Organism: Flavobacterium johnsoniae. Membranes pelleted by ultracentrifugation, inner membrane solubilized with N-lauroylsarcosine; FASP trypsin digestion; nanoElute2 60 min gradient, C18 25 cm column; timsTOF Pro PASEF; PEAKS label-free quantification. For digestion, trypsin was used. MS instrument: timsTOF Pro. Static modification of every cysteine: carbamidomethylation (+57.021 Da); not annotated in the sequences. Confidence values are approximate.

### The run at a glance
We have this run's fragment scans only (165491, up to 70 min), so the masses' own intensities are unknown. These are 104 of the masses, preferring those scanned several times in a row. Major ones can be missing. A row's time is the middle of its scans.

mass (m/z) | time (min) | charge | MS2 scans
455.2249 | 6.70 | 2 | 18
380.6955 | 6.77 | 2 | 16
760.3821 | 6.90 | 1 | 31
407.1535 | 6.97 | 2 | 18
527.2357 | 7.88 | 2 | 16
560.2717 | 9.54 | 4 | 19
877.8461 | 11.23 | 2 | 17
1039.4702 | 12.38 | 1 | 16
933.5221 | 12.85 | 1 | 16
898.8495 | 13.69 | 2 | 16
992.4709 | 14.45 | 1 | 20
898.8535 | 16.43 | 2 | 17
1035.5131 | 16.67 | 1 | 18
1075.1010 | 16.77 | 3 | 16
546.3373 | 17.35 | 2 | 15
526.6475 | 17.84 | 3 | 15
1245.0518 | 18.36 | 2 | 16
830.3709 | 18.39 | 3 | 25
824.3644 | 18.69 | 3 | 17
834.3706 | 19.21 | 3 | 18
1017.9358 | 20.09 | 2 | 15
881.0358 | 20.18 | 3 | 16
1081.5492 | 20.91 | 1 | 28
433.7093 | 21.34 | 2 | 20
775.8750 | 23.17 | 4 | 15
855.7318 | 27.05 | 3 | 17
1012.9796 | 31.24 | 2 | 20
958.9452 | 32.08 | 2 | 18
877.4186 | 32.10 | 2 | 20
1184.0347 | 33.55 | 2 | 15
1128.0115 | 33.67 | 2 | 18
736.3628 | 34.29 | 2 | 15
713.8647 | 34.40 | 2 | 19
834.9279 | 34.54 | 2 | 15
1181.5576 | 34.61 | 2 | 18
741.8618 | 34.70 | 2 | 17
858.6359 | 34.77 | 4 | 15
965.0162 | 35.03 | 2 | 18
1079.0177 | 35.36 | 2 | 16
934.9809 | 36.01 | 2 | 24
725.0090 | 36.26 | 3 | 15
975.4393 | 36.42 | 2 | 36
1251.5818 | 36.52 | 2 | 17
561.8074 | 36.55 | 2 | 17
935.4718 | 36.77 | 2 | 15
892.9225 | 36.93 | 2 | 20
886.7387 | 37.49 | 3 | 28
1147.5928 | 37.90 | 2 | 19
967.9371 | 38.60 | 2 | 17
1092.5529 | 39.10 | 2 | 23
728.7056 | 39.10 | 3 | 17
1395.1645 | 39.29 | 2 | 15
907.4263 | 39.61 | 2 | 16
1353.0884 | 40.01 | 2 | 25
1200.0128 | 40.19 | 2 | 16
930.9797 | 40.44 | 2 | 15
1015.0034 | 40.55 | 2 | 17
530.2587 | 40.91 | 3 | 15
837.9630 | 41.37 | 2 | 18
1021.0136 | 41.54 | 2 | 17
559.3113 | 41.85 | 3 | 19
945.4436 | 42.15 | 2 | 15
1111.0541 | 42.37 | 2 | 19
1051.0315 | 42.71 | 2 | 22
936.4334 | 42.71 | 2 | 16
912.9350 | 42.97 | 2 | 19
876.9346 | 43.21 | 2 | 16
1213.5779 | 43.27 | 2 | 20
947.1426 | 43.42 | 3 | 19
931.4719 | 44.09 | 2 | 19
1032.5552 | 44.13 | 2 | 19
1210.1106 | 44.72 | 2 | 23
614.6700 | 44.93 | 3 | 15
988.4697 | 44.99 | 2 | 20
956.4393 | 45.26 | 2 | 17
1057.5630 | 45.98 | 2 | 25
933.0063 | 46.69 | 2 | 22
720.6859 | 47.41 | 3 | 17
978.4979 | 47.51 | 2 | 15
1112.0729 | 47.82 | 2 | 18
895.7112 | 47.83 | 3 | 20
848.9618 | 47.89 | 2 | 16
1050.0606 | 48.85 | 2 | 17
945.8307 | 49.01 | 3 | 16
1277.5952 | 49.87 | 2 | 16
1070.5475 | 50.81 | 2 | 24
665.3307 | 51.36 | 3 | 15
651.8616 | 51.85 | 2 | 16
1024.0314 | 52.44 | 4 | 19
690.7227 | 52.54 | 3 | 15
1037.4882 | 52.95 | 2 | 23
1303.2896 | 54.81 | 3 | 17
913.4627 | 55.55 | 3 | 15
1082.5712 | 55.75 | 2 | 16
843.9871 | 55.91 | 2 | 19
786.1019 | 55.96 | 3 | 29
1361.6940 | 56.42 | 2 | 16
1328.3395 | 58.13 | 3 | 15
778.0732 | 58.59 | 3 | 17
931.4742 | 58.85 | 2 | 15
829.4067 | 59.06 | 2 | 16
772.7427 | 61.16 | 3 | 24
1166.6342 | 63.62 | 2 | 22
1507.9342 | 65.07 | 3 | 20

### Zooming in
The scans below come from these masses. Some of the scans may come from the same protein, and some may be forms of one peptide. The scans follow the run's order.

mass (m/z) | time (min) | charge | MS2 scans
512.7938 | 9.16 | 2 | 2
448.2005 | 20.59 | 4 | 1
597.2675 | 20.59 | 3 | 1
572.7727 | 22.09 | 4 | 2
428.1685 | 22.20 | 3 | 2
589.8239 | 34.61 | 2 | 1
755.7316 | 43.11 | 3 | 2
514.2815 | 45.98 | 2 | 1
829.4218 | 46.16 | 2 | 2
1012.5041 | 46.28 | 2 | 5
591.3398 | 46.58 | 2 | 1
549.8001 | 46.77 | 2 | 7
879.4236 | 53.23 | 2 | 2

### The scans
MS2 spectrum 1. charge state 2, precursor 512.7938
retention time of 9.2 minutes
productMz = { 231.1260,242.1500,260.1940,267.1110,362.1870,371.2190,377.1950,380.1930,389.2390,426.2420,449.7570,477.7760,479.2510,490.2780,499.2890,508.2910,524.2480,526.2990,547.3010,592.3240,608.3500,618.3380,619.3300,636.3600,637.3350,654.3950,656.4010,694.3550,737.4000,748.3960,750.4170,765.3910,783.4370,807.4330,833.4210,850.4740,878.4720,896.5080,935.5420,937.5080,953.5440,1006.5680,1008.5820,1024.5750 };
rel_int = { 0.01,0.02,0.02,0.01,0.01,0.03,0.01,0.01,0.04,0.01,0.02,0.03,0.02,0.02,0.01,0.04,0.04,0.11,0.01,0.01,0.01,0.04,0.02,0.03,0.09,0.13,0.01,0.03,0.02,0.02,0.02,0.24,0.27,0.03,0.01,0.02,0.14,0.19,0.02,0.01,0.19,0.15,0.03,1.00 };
ID: AGIEKHELK, probability 0.99
From: Alkyl hydroperoxide reductase/ Thiol specific antioxidant/ Mal allergen (Fjoh_3503, A5FE43)
Ions assigned:
y2: 260.1940
y3: 389.2390
y4: 526.2990
y5: 654.3950
y6: 783.4370
y8: 953.5440
b3: 242.1500
b5: 499.2890
b7: 765.3910
b8: 878.4720
y4-H2O: 508.2910
b6-H2O: 618.3380
a7: 737.4000
a8: 850.4740
p: 1024.5750
int. HE: 267.1110
int. HEL: 380.1930
int. EKHE: 524.2480

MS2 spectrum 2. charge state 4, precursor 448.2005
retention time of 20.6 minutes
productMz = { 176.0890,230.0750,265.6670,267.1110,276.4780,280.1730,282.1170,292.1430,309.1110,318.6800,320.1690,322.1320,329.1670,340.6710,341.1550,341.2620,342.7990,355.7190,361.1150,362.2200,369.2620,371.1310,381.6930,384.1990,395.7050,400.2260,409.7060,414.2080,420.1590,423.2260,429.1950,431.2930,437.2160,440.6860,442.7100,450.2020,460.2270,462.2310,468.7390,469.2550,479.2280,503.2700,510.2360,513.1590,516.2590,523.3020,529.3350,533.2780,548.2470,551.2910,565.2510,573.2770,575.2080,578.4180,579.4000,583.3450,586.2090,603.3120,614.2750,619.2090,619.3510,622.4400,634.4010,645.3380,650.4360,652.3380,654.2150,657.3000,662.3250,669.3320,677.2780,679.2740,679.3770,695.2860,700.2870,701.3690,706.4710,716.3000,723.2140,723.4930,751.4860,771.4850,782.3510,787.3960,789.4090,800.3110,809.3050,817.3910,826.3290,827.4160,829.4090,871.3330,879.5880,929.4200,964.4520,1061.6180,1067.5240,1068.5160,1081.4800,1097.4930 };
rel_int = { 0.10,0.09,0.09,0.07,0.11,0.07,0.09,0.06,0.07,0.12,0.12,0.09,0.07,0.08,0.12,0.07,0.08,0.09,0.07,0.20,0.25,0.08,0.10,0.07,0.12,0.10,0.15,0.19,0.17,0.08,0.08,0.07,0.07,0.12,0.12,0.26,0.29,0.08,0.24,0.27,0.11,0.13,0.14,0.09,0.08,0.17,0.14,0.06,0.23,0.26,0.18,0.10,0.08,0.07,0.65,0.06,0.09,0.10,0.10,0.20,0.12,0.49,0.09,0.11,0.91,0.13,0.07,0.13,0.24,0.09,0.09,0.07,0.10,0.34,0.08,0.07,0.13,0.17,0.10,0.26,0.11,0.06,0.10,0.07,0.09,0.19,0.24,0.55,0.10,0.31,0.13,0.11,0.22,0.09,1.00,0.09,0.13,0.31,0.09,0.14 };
ID: HELKGDHFMMNDGMK, probability 0.90
From: Alkyl hydroperoxide reductase/ Thiol specific antioxidant/ Mal allergen (Fjoh_3503, A5FE43)
Ions assigned:
y4: 450.2020
y6: 695.2860
y7: 826.3290
b2: 267.1110
b6++: 340.6710
b7: 817.3910
b8: 964.4520
b9++: 548.2470
y6-H2O: 677.2780
y7-NH3: 809.3050
b6-H2O: 662.3250
int. MND: 361.1150

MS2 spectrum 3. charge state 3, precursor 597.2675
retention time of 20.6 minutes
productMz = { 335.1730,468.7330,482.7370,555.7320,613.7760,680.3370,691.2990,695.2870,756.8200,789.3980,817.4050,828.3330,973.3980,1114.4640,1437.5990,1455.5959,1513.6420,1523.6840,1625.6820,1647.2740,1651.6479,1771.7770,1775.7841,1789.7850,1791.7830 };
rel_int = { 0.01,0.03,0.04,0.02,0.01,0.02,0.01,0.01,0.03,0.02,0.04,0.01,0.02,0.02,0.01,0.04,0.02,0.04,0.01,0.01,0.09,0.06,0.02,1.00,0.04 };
ID: HELKGDHFMMNDGMK, probability 0.99
From: Alkyl hydroperoxide reductase/ Thiol specific antioxidant/ Mal allergen (Fjoh_3503, A5FE43)
Ions assigned:
y3: 335.1730
y6: 695.2870
y8: 973.3980
y9++: 555.7320
y13: 1523.6840
b6: 680.3370
b7: 817.4050
b8++: 482.7370
b10++: 613.7760
b13++: 756.8200
b12-H2O: 1437.5990
b14-H2O: 1625.6820
a7: 789.3980
p: 1789.7850

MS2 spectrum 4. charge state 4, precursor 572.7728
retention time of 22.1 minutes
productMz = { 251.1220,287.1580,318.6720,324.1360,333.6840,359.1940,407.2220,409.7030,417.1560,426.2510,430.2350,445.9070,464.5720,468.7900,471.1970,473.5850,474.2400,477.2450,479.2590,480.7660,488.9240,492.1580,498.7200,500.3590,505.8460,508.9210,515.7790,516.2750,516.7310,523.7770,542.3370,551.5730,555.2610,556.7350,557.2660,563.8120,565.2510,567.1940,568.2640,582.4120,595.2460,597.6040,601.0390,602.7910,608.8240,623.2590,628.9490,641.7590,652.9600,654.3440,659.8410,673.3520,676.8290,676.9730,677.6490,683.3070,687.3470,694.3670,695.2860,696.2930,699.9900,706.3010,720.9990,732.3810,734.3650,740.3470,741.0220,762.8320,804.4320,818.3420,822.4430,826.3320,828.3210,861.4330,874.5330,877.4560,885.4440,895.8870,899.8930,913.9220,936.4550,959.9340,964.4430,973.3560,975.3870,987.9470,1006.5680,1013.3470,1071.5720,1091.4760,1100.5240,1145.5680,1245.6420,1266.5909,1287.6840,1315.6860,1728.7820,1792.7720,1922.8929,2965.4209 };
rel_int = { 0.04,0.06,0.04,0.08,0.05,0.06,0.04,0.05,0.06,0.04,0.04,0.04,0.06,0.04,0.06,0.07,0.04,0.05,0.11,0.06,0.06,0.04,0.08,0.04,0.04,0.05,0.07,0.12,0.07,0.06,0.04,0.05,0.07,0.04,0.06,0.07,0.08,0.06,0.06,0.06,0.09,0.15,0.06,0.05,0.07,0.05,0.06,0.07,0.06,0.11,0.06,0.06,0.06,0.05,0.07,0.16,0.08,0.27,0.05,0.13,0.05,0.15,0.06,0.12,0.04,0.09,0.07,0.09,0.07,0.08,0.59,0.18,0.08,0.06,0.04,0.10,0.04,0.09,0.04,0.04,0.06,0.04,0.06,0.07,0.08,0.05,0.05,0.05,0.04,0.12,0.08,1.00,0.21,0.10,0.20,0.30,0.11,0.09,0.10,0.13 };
Compared with scan 2, the neutral mass is about 498.29 Da heavier. The peaks in common include scan 2's y6 and y7. Shifted by that mass: that scan's b7 to 1315.6860 (b12 here).
ID: AGIEKHELKGDHFMMNDGMK, probability 0.90
From: Alkyl hydroperoxide reductase/ Thiol specific antioxidant/ Mal allergen (Fjoh_3503, A5FE43)
Ions assigned:
y6: 695.2860
y7: 826.3320
y11++: 641.7590
y14+++: 551.5730
b6++: 318.6720
b9: 1006.5680
b12: 1315.6860
y14-NH3++: 818.3420
y19-NH3++: 1100.5240
b8-NH3: 861.4330
b10-NH3++: 523.7770
a12: 1287.6840
p-H2O++++: 568.2640

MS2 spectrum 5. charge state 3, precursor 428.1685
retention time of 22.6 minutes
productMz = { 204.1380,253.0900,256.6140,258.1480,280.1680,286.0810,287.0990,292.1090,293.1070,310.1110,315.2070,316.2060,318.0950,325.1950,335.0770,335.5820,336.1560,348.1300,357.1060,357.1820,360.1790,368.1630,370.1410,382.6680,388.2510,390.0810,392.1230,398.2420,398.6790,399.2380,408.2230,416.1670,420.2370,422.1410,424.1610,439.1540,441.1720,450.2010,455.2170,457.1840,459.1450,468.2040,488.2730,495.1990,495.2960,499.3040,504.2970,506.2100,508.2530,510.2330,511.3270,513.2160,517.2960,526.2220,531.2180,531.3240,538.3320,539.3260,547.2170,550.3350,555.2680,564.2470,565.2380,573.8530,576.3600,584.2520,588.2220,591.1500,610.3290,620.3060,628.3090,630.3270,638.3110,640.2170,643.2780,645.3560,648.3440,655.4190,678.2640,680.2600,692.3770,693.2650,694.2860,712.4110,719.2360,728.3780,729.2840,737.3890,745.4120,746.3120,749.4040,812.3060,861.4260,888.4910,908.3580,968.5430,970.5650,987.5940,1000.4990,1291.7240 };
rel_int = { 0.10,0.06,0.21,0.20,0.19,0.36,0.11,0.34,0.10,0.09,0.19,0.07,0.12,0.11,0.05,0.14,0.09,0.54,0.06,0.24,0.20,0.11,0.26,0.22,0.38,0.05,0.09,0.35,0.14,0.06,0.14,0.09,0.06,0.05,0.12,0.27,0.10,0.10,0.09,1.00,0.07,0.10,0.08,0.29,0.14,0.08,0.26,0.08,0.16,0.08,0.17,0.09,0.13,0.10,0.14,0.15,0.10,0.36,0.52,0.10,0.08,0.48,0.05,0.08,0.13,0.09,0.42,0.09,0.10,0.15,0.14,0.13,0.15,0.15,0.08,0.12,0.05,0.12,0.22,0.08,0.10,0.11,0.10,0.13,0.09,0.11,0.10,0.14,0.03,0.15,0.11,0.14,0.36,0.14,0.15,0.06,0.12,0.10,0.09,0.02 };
ID: GDHFMMNDGMK, probability 0.90
From: Alkyl hydroperoxide reductase/ Thiol specific antioxidant/ Mal allergen (Fjoh_3503, A5FE43)
Ions assigned:
y4: 450.2010
y5: 564.2470
b3: 310.1110
b4: 457.1840
b5: 588.2220
y5-NH3: 547.2170
y6-NH3: 678.2640
b3-H2O: 292.1090
int. NDG: 287.0990

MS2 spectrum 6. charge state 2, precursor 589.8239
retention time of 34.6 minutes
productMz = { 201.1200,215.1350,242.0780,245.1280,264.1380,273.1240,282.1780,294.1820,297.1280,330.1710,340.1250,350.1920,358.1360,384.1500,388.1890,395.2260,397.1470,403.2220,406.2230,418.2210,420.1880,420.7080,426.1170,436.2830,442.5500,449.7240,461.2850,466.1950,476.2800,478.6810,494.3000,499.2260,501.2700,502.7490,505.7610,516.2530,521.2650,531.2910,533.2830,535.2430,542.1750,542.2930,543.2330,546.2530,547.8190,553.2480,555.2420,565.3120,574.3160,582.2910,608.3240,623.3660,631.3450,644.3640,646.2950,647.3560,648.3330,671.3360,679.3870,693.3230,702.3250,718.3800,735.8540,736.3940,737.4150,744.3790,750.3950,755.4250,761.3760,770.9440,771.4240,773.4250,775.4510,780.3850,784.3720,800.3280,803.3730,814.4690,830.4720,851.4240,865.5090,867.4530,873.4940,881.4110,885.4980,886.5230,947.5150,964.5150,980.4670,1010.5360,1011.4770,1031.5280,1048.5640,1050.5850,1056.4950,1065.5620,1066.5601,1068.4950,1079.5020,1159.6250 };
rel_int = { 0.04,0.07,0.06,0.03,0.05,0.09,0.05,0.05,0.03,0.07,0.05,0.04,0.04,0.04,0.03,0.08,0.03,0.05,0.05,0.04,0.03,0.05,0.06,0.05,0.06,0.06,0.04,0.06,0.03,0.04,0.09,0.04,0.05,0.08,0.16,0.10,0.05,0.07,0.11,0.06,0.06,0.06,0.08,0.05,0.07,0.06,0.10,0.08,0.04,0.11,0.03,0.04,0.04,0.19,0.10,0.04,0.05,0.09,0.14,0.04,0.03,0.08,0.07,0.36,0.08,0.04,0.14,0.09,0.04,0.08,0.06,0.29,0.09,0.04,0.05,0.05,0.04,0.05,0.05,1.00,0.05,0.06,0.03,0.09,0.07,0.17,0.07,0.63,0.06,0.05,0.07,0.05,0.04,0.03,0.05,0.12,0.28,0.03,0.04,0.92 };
ID: LTLDGGQVTFK, probability 0.99
From: Alkyl hydroperoxide reductase/ Thiol specific antioxidant/ Mal allergen (Fjoh_3503, A5FE43)
Ions assigned:
y2: 294.1820
y3: 395.2260
y4: 494.3000
y6: 679.3870
y7: 736.3940
y8: 851.4240
y9: 964.5150
y10: 1065.5620
y10++: 533.2830
b2: 215.1350
y4-H2O: 476.2800
y7-H2O: 718.3800
b9-H2O: 867.4530
int. DGGQ: 358.1360

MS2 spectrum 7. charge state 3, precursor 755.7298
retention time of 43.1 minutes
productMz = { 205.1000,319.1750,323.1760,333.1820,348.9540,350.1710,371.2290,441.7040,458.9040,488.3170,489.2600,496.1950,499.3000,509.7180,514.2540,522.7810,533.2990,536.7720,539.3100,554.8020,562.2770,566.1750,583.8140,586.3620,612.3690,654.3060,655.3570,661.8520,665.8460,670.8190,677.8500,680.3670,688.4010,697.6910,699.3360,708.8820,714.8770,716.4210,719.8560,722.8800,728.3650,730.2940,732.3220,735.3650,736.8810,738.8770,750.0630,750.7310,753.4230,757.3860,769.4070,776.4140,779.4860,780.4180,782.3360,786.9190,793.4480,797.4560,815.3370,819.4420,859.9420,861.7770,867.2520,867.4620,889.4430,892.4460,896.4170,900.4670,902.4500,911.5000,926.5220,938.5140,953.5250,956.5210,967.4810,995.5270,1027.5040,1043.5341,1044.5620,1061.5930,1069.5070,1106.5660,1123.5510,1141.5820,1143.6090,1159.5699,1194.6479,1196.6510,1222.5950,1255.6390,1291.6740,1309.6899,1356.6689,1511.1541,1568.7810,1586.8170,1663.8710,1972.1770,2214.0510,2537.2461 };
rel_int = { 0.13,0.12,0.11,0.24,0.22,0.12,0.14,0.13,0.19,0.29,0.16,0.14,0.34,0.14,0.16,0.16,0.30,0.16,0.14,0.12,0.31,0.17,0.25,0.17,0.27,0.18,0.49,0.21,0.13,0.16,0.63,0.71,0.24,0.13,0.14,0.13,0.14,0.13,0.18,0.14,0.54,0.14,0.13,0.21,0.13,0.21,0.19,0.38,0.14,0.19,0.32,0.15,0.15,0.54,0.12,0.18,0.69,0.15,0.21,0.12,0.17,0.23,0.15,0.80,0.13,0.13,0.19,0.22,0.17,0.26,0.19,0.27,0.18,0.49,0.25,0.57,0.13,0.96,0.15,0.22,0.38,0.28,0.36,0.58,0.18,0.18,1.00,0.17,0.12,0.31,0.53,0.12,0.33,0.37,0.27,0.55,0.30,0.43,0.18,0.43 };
ID: LKELQANNPDVSYLFLSADK, probability 0.99
From: Alkyl hydroperoxide reductase/ Thiol specific antioxidant/ Mal allergen (Fjoh_3503, A5FE43)
Ions assigned:
y3: 333.1820
y5: 533.2990
y6: 680.3670
y7: 793.4480
y8: 956.5210
y9: 1043.5341
y12++: 677.8500
b3: 371.2290
b5: 612.3690
b7: 797.4560
b8: 911.5000
b12: 1309.6899
b12++: 655.3570
b13++: 736.8810
y7-NH3: 776.4140
y8-H2O: 938.5140
b7-NH3: 780.4180
b10-NH3: 1106.5660
b12-H2O: 1291.6740
b13-NH3++: 728.3650
b14-NH3: 1568.7810
p-NH3+++: 750.0630
int. VSY: 350.1710

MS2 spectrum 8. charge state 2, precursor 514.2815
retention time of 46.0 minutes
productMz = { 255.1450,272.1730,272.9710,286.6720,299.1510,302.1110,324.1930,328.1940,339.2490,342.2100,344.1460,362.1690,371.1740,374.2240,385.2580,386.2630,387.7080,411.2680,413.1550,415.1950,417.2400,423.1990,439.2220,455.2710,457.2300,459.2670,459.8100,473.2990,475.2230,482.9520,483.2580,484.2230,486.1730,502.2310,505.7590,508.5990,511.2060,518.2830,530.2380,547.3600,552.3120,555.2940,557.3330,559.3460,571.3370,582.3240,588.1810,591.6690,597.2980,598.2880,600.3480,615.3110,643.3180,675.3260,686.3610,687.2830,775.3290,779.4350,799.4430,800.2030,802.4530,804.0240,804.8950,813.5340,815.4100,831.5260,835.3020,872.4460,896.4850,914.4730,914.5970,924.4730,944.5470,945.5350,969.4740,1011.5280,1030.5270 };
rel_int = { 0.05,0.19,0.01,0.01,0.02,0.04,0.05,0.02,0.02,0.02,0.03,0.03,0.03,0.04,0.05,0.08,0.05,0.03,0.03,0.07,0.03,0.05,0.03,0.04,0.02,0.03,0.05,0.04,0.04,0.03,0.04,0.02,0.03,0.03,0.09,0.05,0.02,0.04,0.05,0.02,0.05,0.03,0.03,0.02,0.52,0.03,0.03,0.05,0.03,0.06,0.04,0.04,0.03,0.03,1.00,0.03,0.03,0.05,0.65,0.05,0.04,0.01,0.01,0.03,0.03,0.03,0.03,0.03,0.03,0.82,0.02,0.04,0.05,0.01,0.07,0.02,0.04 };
ID: IDLDWIPR, probability 0.99
From: Alkyl hydroperoxide reductase/ Thiol specific antioxidant/ Mal allergen (Fjoh_3503, A5FE43)
Ions assigned:
y2: 272.1730
y3: 385.2580
y4: 571.3370
y5: 686.3610
y6: 799.4430
y7: 914.4730
b4: 457.2300
b5: 643.3180
y2-NH3: 255.1450
b3-H2O: 324.1930
b4-H2O: 439.2220
a5: 615.3110
int. DLD: 344.1460

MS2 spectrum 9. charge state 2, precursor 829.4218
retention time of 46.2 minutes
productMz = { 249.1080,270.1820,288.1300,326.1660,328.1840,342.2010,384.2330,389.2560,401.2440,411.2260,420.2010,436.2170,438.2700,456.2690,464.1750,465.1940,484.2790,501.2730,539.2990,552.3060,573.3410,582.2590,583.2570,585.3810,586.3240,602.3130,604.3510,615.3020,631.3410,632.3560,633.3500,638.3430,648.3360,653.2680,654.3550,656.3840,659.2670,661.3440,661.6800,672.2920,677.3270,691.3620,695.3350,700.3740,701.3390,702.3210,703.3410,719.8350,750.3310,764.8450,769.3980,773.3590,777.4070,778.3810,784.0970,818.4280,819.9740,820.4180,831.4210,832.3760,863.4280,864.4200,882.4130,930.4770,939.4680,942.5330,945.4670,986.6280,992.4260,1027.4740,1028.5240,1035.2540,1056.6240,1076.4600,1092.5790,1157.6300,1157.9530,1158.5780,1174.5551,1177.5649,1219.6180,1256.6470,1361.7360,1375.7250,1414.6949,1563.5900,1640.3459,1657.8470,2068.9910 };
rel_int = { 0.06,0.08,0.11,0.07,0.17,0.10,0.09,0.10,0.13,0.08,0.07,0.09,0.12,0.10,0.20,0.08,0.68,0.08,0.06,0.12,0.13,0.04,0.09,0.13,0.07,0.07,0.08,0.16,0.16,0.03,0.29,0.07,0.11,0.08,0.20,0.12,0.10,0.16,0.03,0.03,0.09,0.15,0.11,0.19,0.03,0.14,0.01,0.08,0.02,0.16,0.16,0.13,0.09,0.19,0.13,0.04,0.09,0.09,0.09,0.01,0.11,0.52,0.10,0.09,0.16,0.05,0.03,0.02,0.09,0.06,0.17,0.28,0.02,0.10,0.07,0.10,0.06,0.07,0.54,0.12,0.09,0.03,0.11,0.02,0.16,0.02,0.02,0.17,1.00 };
ID: LVDGVFYSSLICER, probability 0.90
From: BFN domain-containing protein (SAMN05444388_101469, A0A1M5GLW6)
Ions assigned:
y6: 777.4070
y7: 864.4200
y8: 1027.4740
y9: 1174.5551
b3: 328.1840
b5: 484.2790
b6: 631.3410
b8-H2O: 863.4280
p-H2O++: 820.4180

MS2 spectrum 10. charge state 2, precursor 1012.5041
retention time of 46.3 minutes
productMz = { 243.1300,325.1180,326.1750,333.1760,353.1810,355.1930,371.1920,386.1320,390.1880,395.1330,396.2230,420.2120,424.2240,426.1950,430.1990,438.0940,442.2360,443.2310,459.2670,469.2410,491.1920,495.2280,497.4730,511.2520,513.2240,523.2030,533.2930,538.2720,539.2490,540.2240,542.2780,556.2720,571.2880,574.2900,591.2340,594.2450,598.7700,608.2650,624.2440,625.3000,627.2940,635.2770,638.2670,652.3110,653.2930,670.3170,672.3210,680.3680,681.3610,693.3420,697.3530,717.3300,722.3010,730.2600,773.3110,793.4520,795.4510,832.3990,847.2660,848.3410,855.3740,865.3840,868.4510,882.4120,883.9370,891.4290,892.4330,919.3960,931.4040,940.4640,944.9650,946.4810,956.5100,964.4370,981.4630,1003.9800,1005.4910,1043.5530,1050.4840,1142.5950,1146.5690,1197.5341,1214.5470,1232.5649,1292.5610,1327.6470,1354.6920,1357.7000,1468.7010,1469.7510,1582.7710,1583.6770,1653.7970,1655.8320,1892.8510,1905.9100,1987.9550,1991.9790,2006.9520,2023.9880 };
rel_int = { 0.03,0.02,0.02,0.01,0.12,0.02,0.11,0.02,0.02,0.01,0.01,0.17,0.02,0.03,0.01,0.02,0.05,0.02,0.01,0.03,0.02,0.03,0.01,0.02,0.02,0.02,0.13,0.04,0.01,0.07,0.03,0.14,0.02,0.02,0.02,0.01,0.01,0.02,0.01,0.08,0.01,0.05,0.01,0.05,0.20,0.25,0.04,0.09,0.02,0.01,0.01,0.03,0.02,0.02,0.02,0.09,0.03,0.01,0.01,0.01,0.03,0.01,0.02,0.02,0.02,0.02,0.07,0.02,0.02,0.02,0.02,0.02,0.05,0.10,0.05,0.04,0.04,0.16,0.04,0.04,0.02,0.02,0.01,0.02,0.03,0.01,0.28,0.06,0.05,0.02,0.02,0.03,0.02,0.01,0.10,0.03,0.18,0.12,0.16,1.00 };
Compared with scan 7, this peptide measures about 241.17 Da lighter. Recurring here: that scan's y3, y5, y6, y7, y8 and y9. Moved by the same mass: that scan's b5 to 371.1920 (b3 here), b7 to 556.2720 (b5 here), b8 to 670.3170 (b6 here).
ID: ELQANNPDVSYLFLSADK, probability 0.99
From: Alkyl hydroperoxide reductase/ Thiol specific antioxidant/ Mal allergen (Fjoh_3503, A5FE43)
Ions assigned:
y3: 333.1760
y4: 420.2120
y5: 533.2930
y6: 680.3680
y7: 793.4520
y8: 956.5100
y9: 1043.5530
y10: 1142.5950
y12: 1354.6920
y14: 1582.7710
y15: 1653.7970
y16++: 891.4290
b2: 243.1300
b3: 371.1920
b4: 442.2360
b5: 556.2720
b6: 670.3170
b8: 882.4120
b9: 981.4630
b3-H2O: 353.1810
b4-H2O: 424.2240
b5-H2O: 538.2720
b5-NH3: 539.2490
b6-H2O: 652.3110
b6-NH3: 653.2930
b8-NH3: 865.3840
b9-NH3: 964.4370
b10-H2O: 1050.4840
b11-NH3: 1214.5470
p-NH3++: 1003.9800
p: 2023.9880
int. NPDV: 426.1950
int. SYLF: 511.2520

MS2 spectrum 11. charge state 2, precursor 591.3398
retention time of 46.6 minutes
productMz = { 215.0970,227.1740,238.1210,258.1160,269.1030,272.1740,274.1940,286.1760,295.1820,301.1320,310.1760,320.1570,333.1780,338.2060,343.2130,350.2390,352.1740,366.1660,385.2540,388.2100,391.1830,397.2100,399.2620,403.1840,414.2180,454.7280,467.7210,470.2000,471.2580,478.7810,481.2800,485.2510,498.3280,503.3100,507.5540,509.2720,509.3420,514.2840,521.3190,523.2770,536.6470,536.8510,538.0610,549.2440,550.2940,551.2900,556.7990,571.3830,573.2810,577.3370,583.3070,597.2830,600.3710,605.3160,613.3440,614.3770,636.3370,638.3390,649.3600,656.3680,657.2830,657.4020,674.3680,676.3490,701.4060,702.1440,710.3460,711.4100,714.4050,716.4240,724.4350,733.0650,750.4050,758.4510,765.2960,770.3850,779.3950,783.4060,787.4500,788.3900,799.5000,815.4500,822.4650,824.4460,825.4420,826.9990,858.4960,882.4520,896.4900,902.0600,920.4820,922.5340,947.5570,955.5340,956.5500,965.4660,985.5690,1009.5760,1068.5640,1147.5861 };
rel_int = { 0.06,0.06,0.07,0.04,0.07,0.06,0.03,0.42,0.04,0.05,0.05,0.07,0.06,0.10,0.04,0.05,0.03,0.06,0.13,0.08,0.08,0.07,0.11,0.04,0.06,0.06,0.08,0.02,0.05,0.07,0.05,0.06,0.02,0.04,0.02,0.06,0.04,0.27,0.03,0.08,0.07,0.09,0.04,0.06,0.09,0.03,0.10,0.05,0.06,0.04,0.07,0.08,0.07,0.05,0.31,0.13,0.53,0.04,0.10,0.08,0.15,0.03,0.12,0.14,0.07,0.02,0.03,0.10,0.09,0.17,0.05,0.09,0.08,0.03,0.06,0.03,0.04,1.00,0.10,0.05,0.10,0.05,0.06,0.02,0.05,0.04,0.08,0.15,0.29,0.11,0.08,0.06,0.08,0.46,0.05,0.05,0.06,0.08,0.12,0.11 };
ID: TALIFFVDQK, probability 0.90
From: Uncharacterized protein (BKM63_17290, A0A1J7CGF8)
Ions assigned:
y5: 636.3370
y6: 783.4060
y7: 896.4900
y8: 1009.5760
b3: 286.1760
b4: 399.2620
y4-H2O: 471.2580

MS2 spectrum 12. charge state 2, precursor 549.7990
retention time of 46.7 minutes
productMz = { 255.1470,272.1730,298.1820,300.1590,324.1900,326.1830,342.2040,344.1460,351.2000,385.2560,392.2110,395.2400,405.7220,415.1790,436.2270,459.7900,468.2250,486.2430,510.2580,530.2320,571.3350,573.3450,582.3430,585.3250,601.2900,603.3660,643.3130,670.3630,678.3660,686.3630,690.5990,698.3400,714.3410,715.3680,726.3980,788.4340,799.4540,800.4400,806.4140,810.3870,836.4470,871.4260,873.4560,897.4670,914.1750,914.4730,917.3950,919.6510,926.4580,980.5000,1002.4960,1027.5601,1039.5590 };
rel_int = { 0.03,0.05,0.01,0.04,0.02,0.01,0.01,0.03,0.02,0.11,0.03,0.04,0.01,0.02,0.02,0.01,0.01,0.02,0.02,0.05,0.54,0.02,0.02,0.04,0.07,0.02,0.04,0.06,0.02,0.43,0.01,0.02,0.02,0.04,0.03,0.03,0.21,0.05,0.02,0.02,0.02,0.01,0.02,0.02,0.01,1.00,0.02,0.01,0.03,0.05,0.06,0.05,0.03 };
Compared with scan 8, this peptide measures about 71.03 Da heavier. Shared peaks include scan 8's y2, y3, y4, y5, y6 and y7. Shifted by that mass: scan 8's b5 to 714.3410 (b6 here).
ID: AIDLDWIPR, probability 0.99
From: Alkyl hydroperoxide reductase/ Thiol specific antioxidant/ Mal allergen (Fjoh_3503, A5FE43)
Ions assigned:
y2: 272.1730
y3: 385.2560
y4: 571.3350
y5: 686.3630
y6: 799.4540
y7: 914.4730
y8: 1027.5601
b3: 300.1590
b6: 714.3410
y2-NH3: 255.1470
b5-H2O: 510.2580
int. IDL: 342.2040
int. DLD: 344.1460

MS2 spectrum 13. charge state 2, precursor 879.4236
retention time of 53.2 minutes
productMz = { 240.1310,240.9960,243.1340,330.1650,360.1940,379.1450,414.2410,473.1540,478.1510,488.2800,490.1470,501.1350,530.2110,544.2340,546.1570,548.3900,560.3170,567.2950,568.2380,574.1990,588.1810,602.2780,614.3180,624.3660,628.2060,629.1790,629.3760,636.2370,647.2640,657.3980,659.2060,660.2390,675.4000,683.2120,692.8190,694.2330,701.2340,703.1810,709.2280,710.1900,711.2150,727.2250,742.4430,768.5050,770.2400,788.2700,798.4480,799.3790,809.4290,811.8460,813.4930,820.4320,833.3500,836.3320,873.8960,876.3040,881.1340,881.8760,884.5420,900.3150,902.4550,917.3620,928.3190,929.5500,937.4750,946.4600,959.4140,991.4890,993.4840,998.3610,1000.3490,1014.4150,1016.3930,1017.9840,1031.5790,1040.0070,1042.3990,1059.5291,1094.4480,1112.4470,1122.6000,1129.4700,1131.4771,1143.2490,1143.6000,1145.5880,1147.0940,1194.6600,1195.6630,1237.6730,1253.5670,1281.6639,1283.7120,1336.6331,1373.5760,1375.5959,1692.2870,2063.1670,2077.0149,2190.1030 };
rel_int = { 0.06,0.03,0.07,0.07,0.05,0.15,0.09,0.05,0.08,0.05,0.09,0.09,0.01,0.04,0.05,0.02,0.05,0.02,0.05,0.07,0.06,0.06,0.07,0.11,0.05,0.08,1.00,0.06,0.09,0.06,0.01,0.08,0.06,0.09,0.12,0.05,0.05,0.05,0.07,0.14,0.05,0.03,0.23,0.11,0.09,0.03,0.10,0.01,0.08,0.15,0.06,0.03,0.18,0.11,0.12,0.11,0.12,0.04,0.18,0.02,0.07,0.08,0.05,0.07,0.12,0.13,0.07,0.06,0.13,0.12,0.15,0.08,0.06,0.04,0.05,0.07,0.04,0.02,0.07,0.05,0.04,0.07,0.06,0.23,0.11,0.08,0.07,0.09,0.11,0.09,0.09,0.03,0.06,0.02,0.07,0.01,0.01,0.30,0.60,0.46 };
ID: SDNCSYFAAIPFPIR, probability 0.99
From: Outer membrane protein beta-barrel domain-containing protein (Fjoh_3381, A5FEI0)
Ions assigned:
y5: 629.3760
y7: 813.4930
y8: 884.5420
y10: 1194.6600
b6: 727.2250
b9: 1016.3930
b10: 1129.4700
b12: 1373.5760
b5-H2O: 546.1570
b6-H2O: 709.2280
b8-NH3: 928.3190
b9-H2O: 998.3610
b10-NH3: 1112.4470
y10 M+1: 1195.6630

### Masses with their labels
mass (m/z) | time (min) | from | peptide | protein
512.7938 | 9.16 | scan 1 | AGIEKHELK | Alkyl hydroperoxide reductase/ Thiol specific antioxidant/ Mal allergen (A5FE43)
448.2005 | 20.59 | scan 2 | HELKGDHFMMNDGMK | Alkyl hydroperoxide reductase/ Thiol specific antioxidant/ Mal allergen (A5FE43)
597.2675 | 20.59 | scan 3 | HELKGDHFMMNDGMK | Alkyl hydroperoxide reductase/ Thiol specific antioxidant/ Mal allergen (A5FE43)
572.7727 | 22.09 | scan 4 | AGIEKHELKGDHFMMNDGMK | Alkyl hydroperoxide reductase/ Thiol specific antioxidant/ Mal allergen (A5FE43)
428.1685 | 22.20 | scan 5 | GDHFMMNDGMK | Alkyl hydroperoxide reductase/ Thiol specific antioxidant/ Mal allergen (A5FE43)
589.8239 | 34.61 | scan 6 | LTLDGGQVTFK | Alkyl hydroperoxide reductase/ Thiol specific antioxidant/ Mal allergen (A5FE43)
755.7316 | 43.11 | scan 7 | LKELQANNPDVSYLFLSADK | Alkyl hydroperoxide reductase/ Thiol specific antioxidant/ Mal allergen (A5FE43)
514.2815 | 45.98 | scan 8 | IDLDWIPR | Alkyl hydroperoxide reductase/ Thiol specific antioxidant/ Mal allergen (A5FE43)
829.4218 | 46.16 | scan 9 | LVDGVFYSSLICER | BFN domain-containing protein (A0A1M5GLW6)
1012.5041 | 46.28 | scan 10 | ELQANNPDVSYLFLSADK | Alkyl hydroperoxide reductase/ Thiol specific antioxidant/ Mal allergen (A5FE43)
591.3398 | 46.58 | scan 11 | TALIFFVDQK | Uncharacterized protein (A0A1J7CGF8)
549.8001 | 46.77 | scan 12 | AIDLDWIPR | Alkyl hydroperoxide reductase/ Thiol specific antioxidant/ Mal allergen (A5FE43)
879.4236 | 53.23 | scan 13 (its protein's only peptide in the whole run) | SDNCSYFAAIPFPIR | Outer membrane protein beta-barrel domain-containing protein (A5FEI0) (rests on one peptide)

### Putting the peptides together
- Scans 1, 2, 3, 4, 5, 6, 7, 8, 10 and 12: 9 peptides of Alkyl hydroperoxide reductase/ Thiol specific antioxidant/ Mal allergen (Fjoh_3503, A5FE43). These scans cover residues 34-44, 74-93, 100-119 and 125-133 of its 164 residues.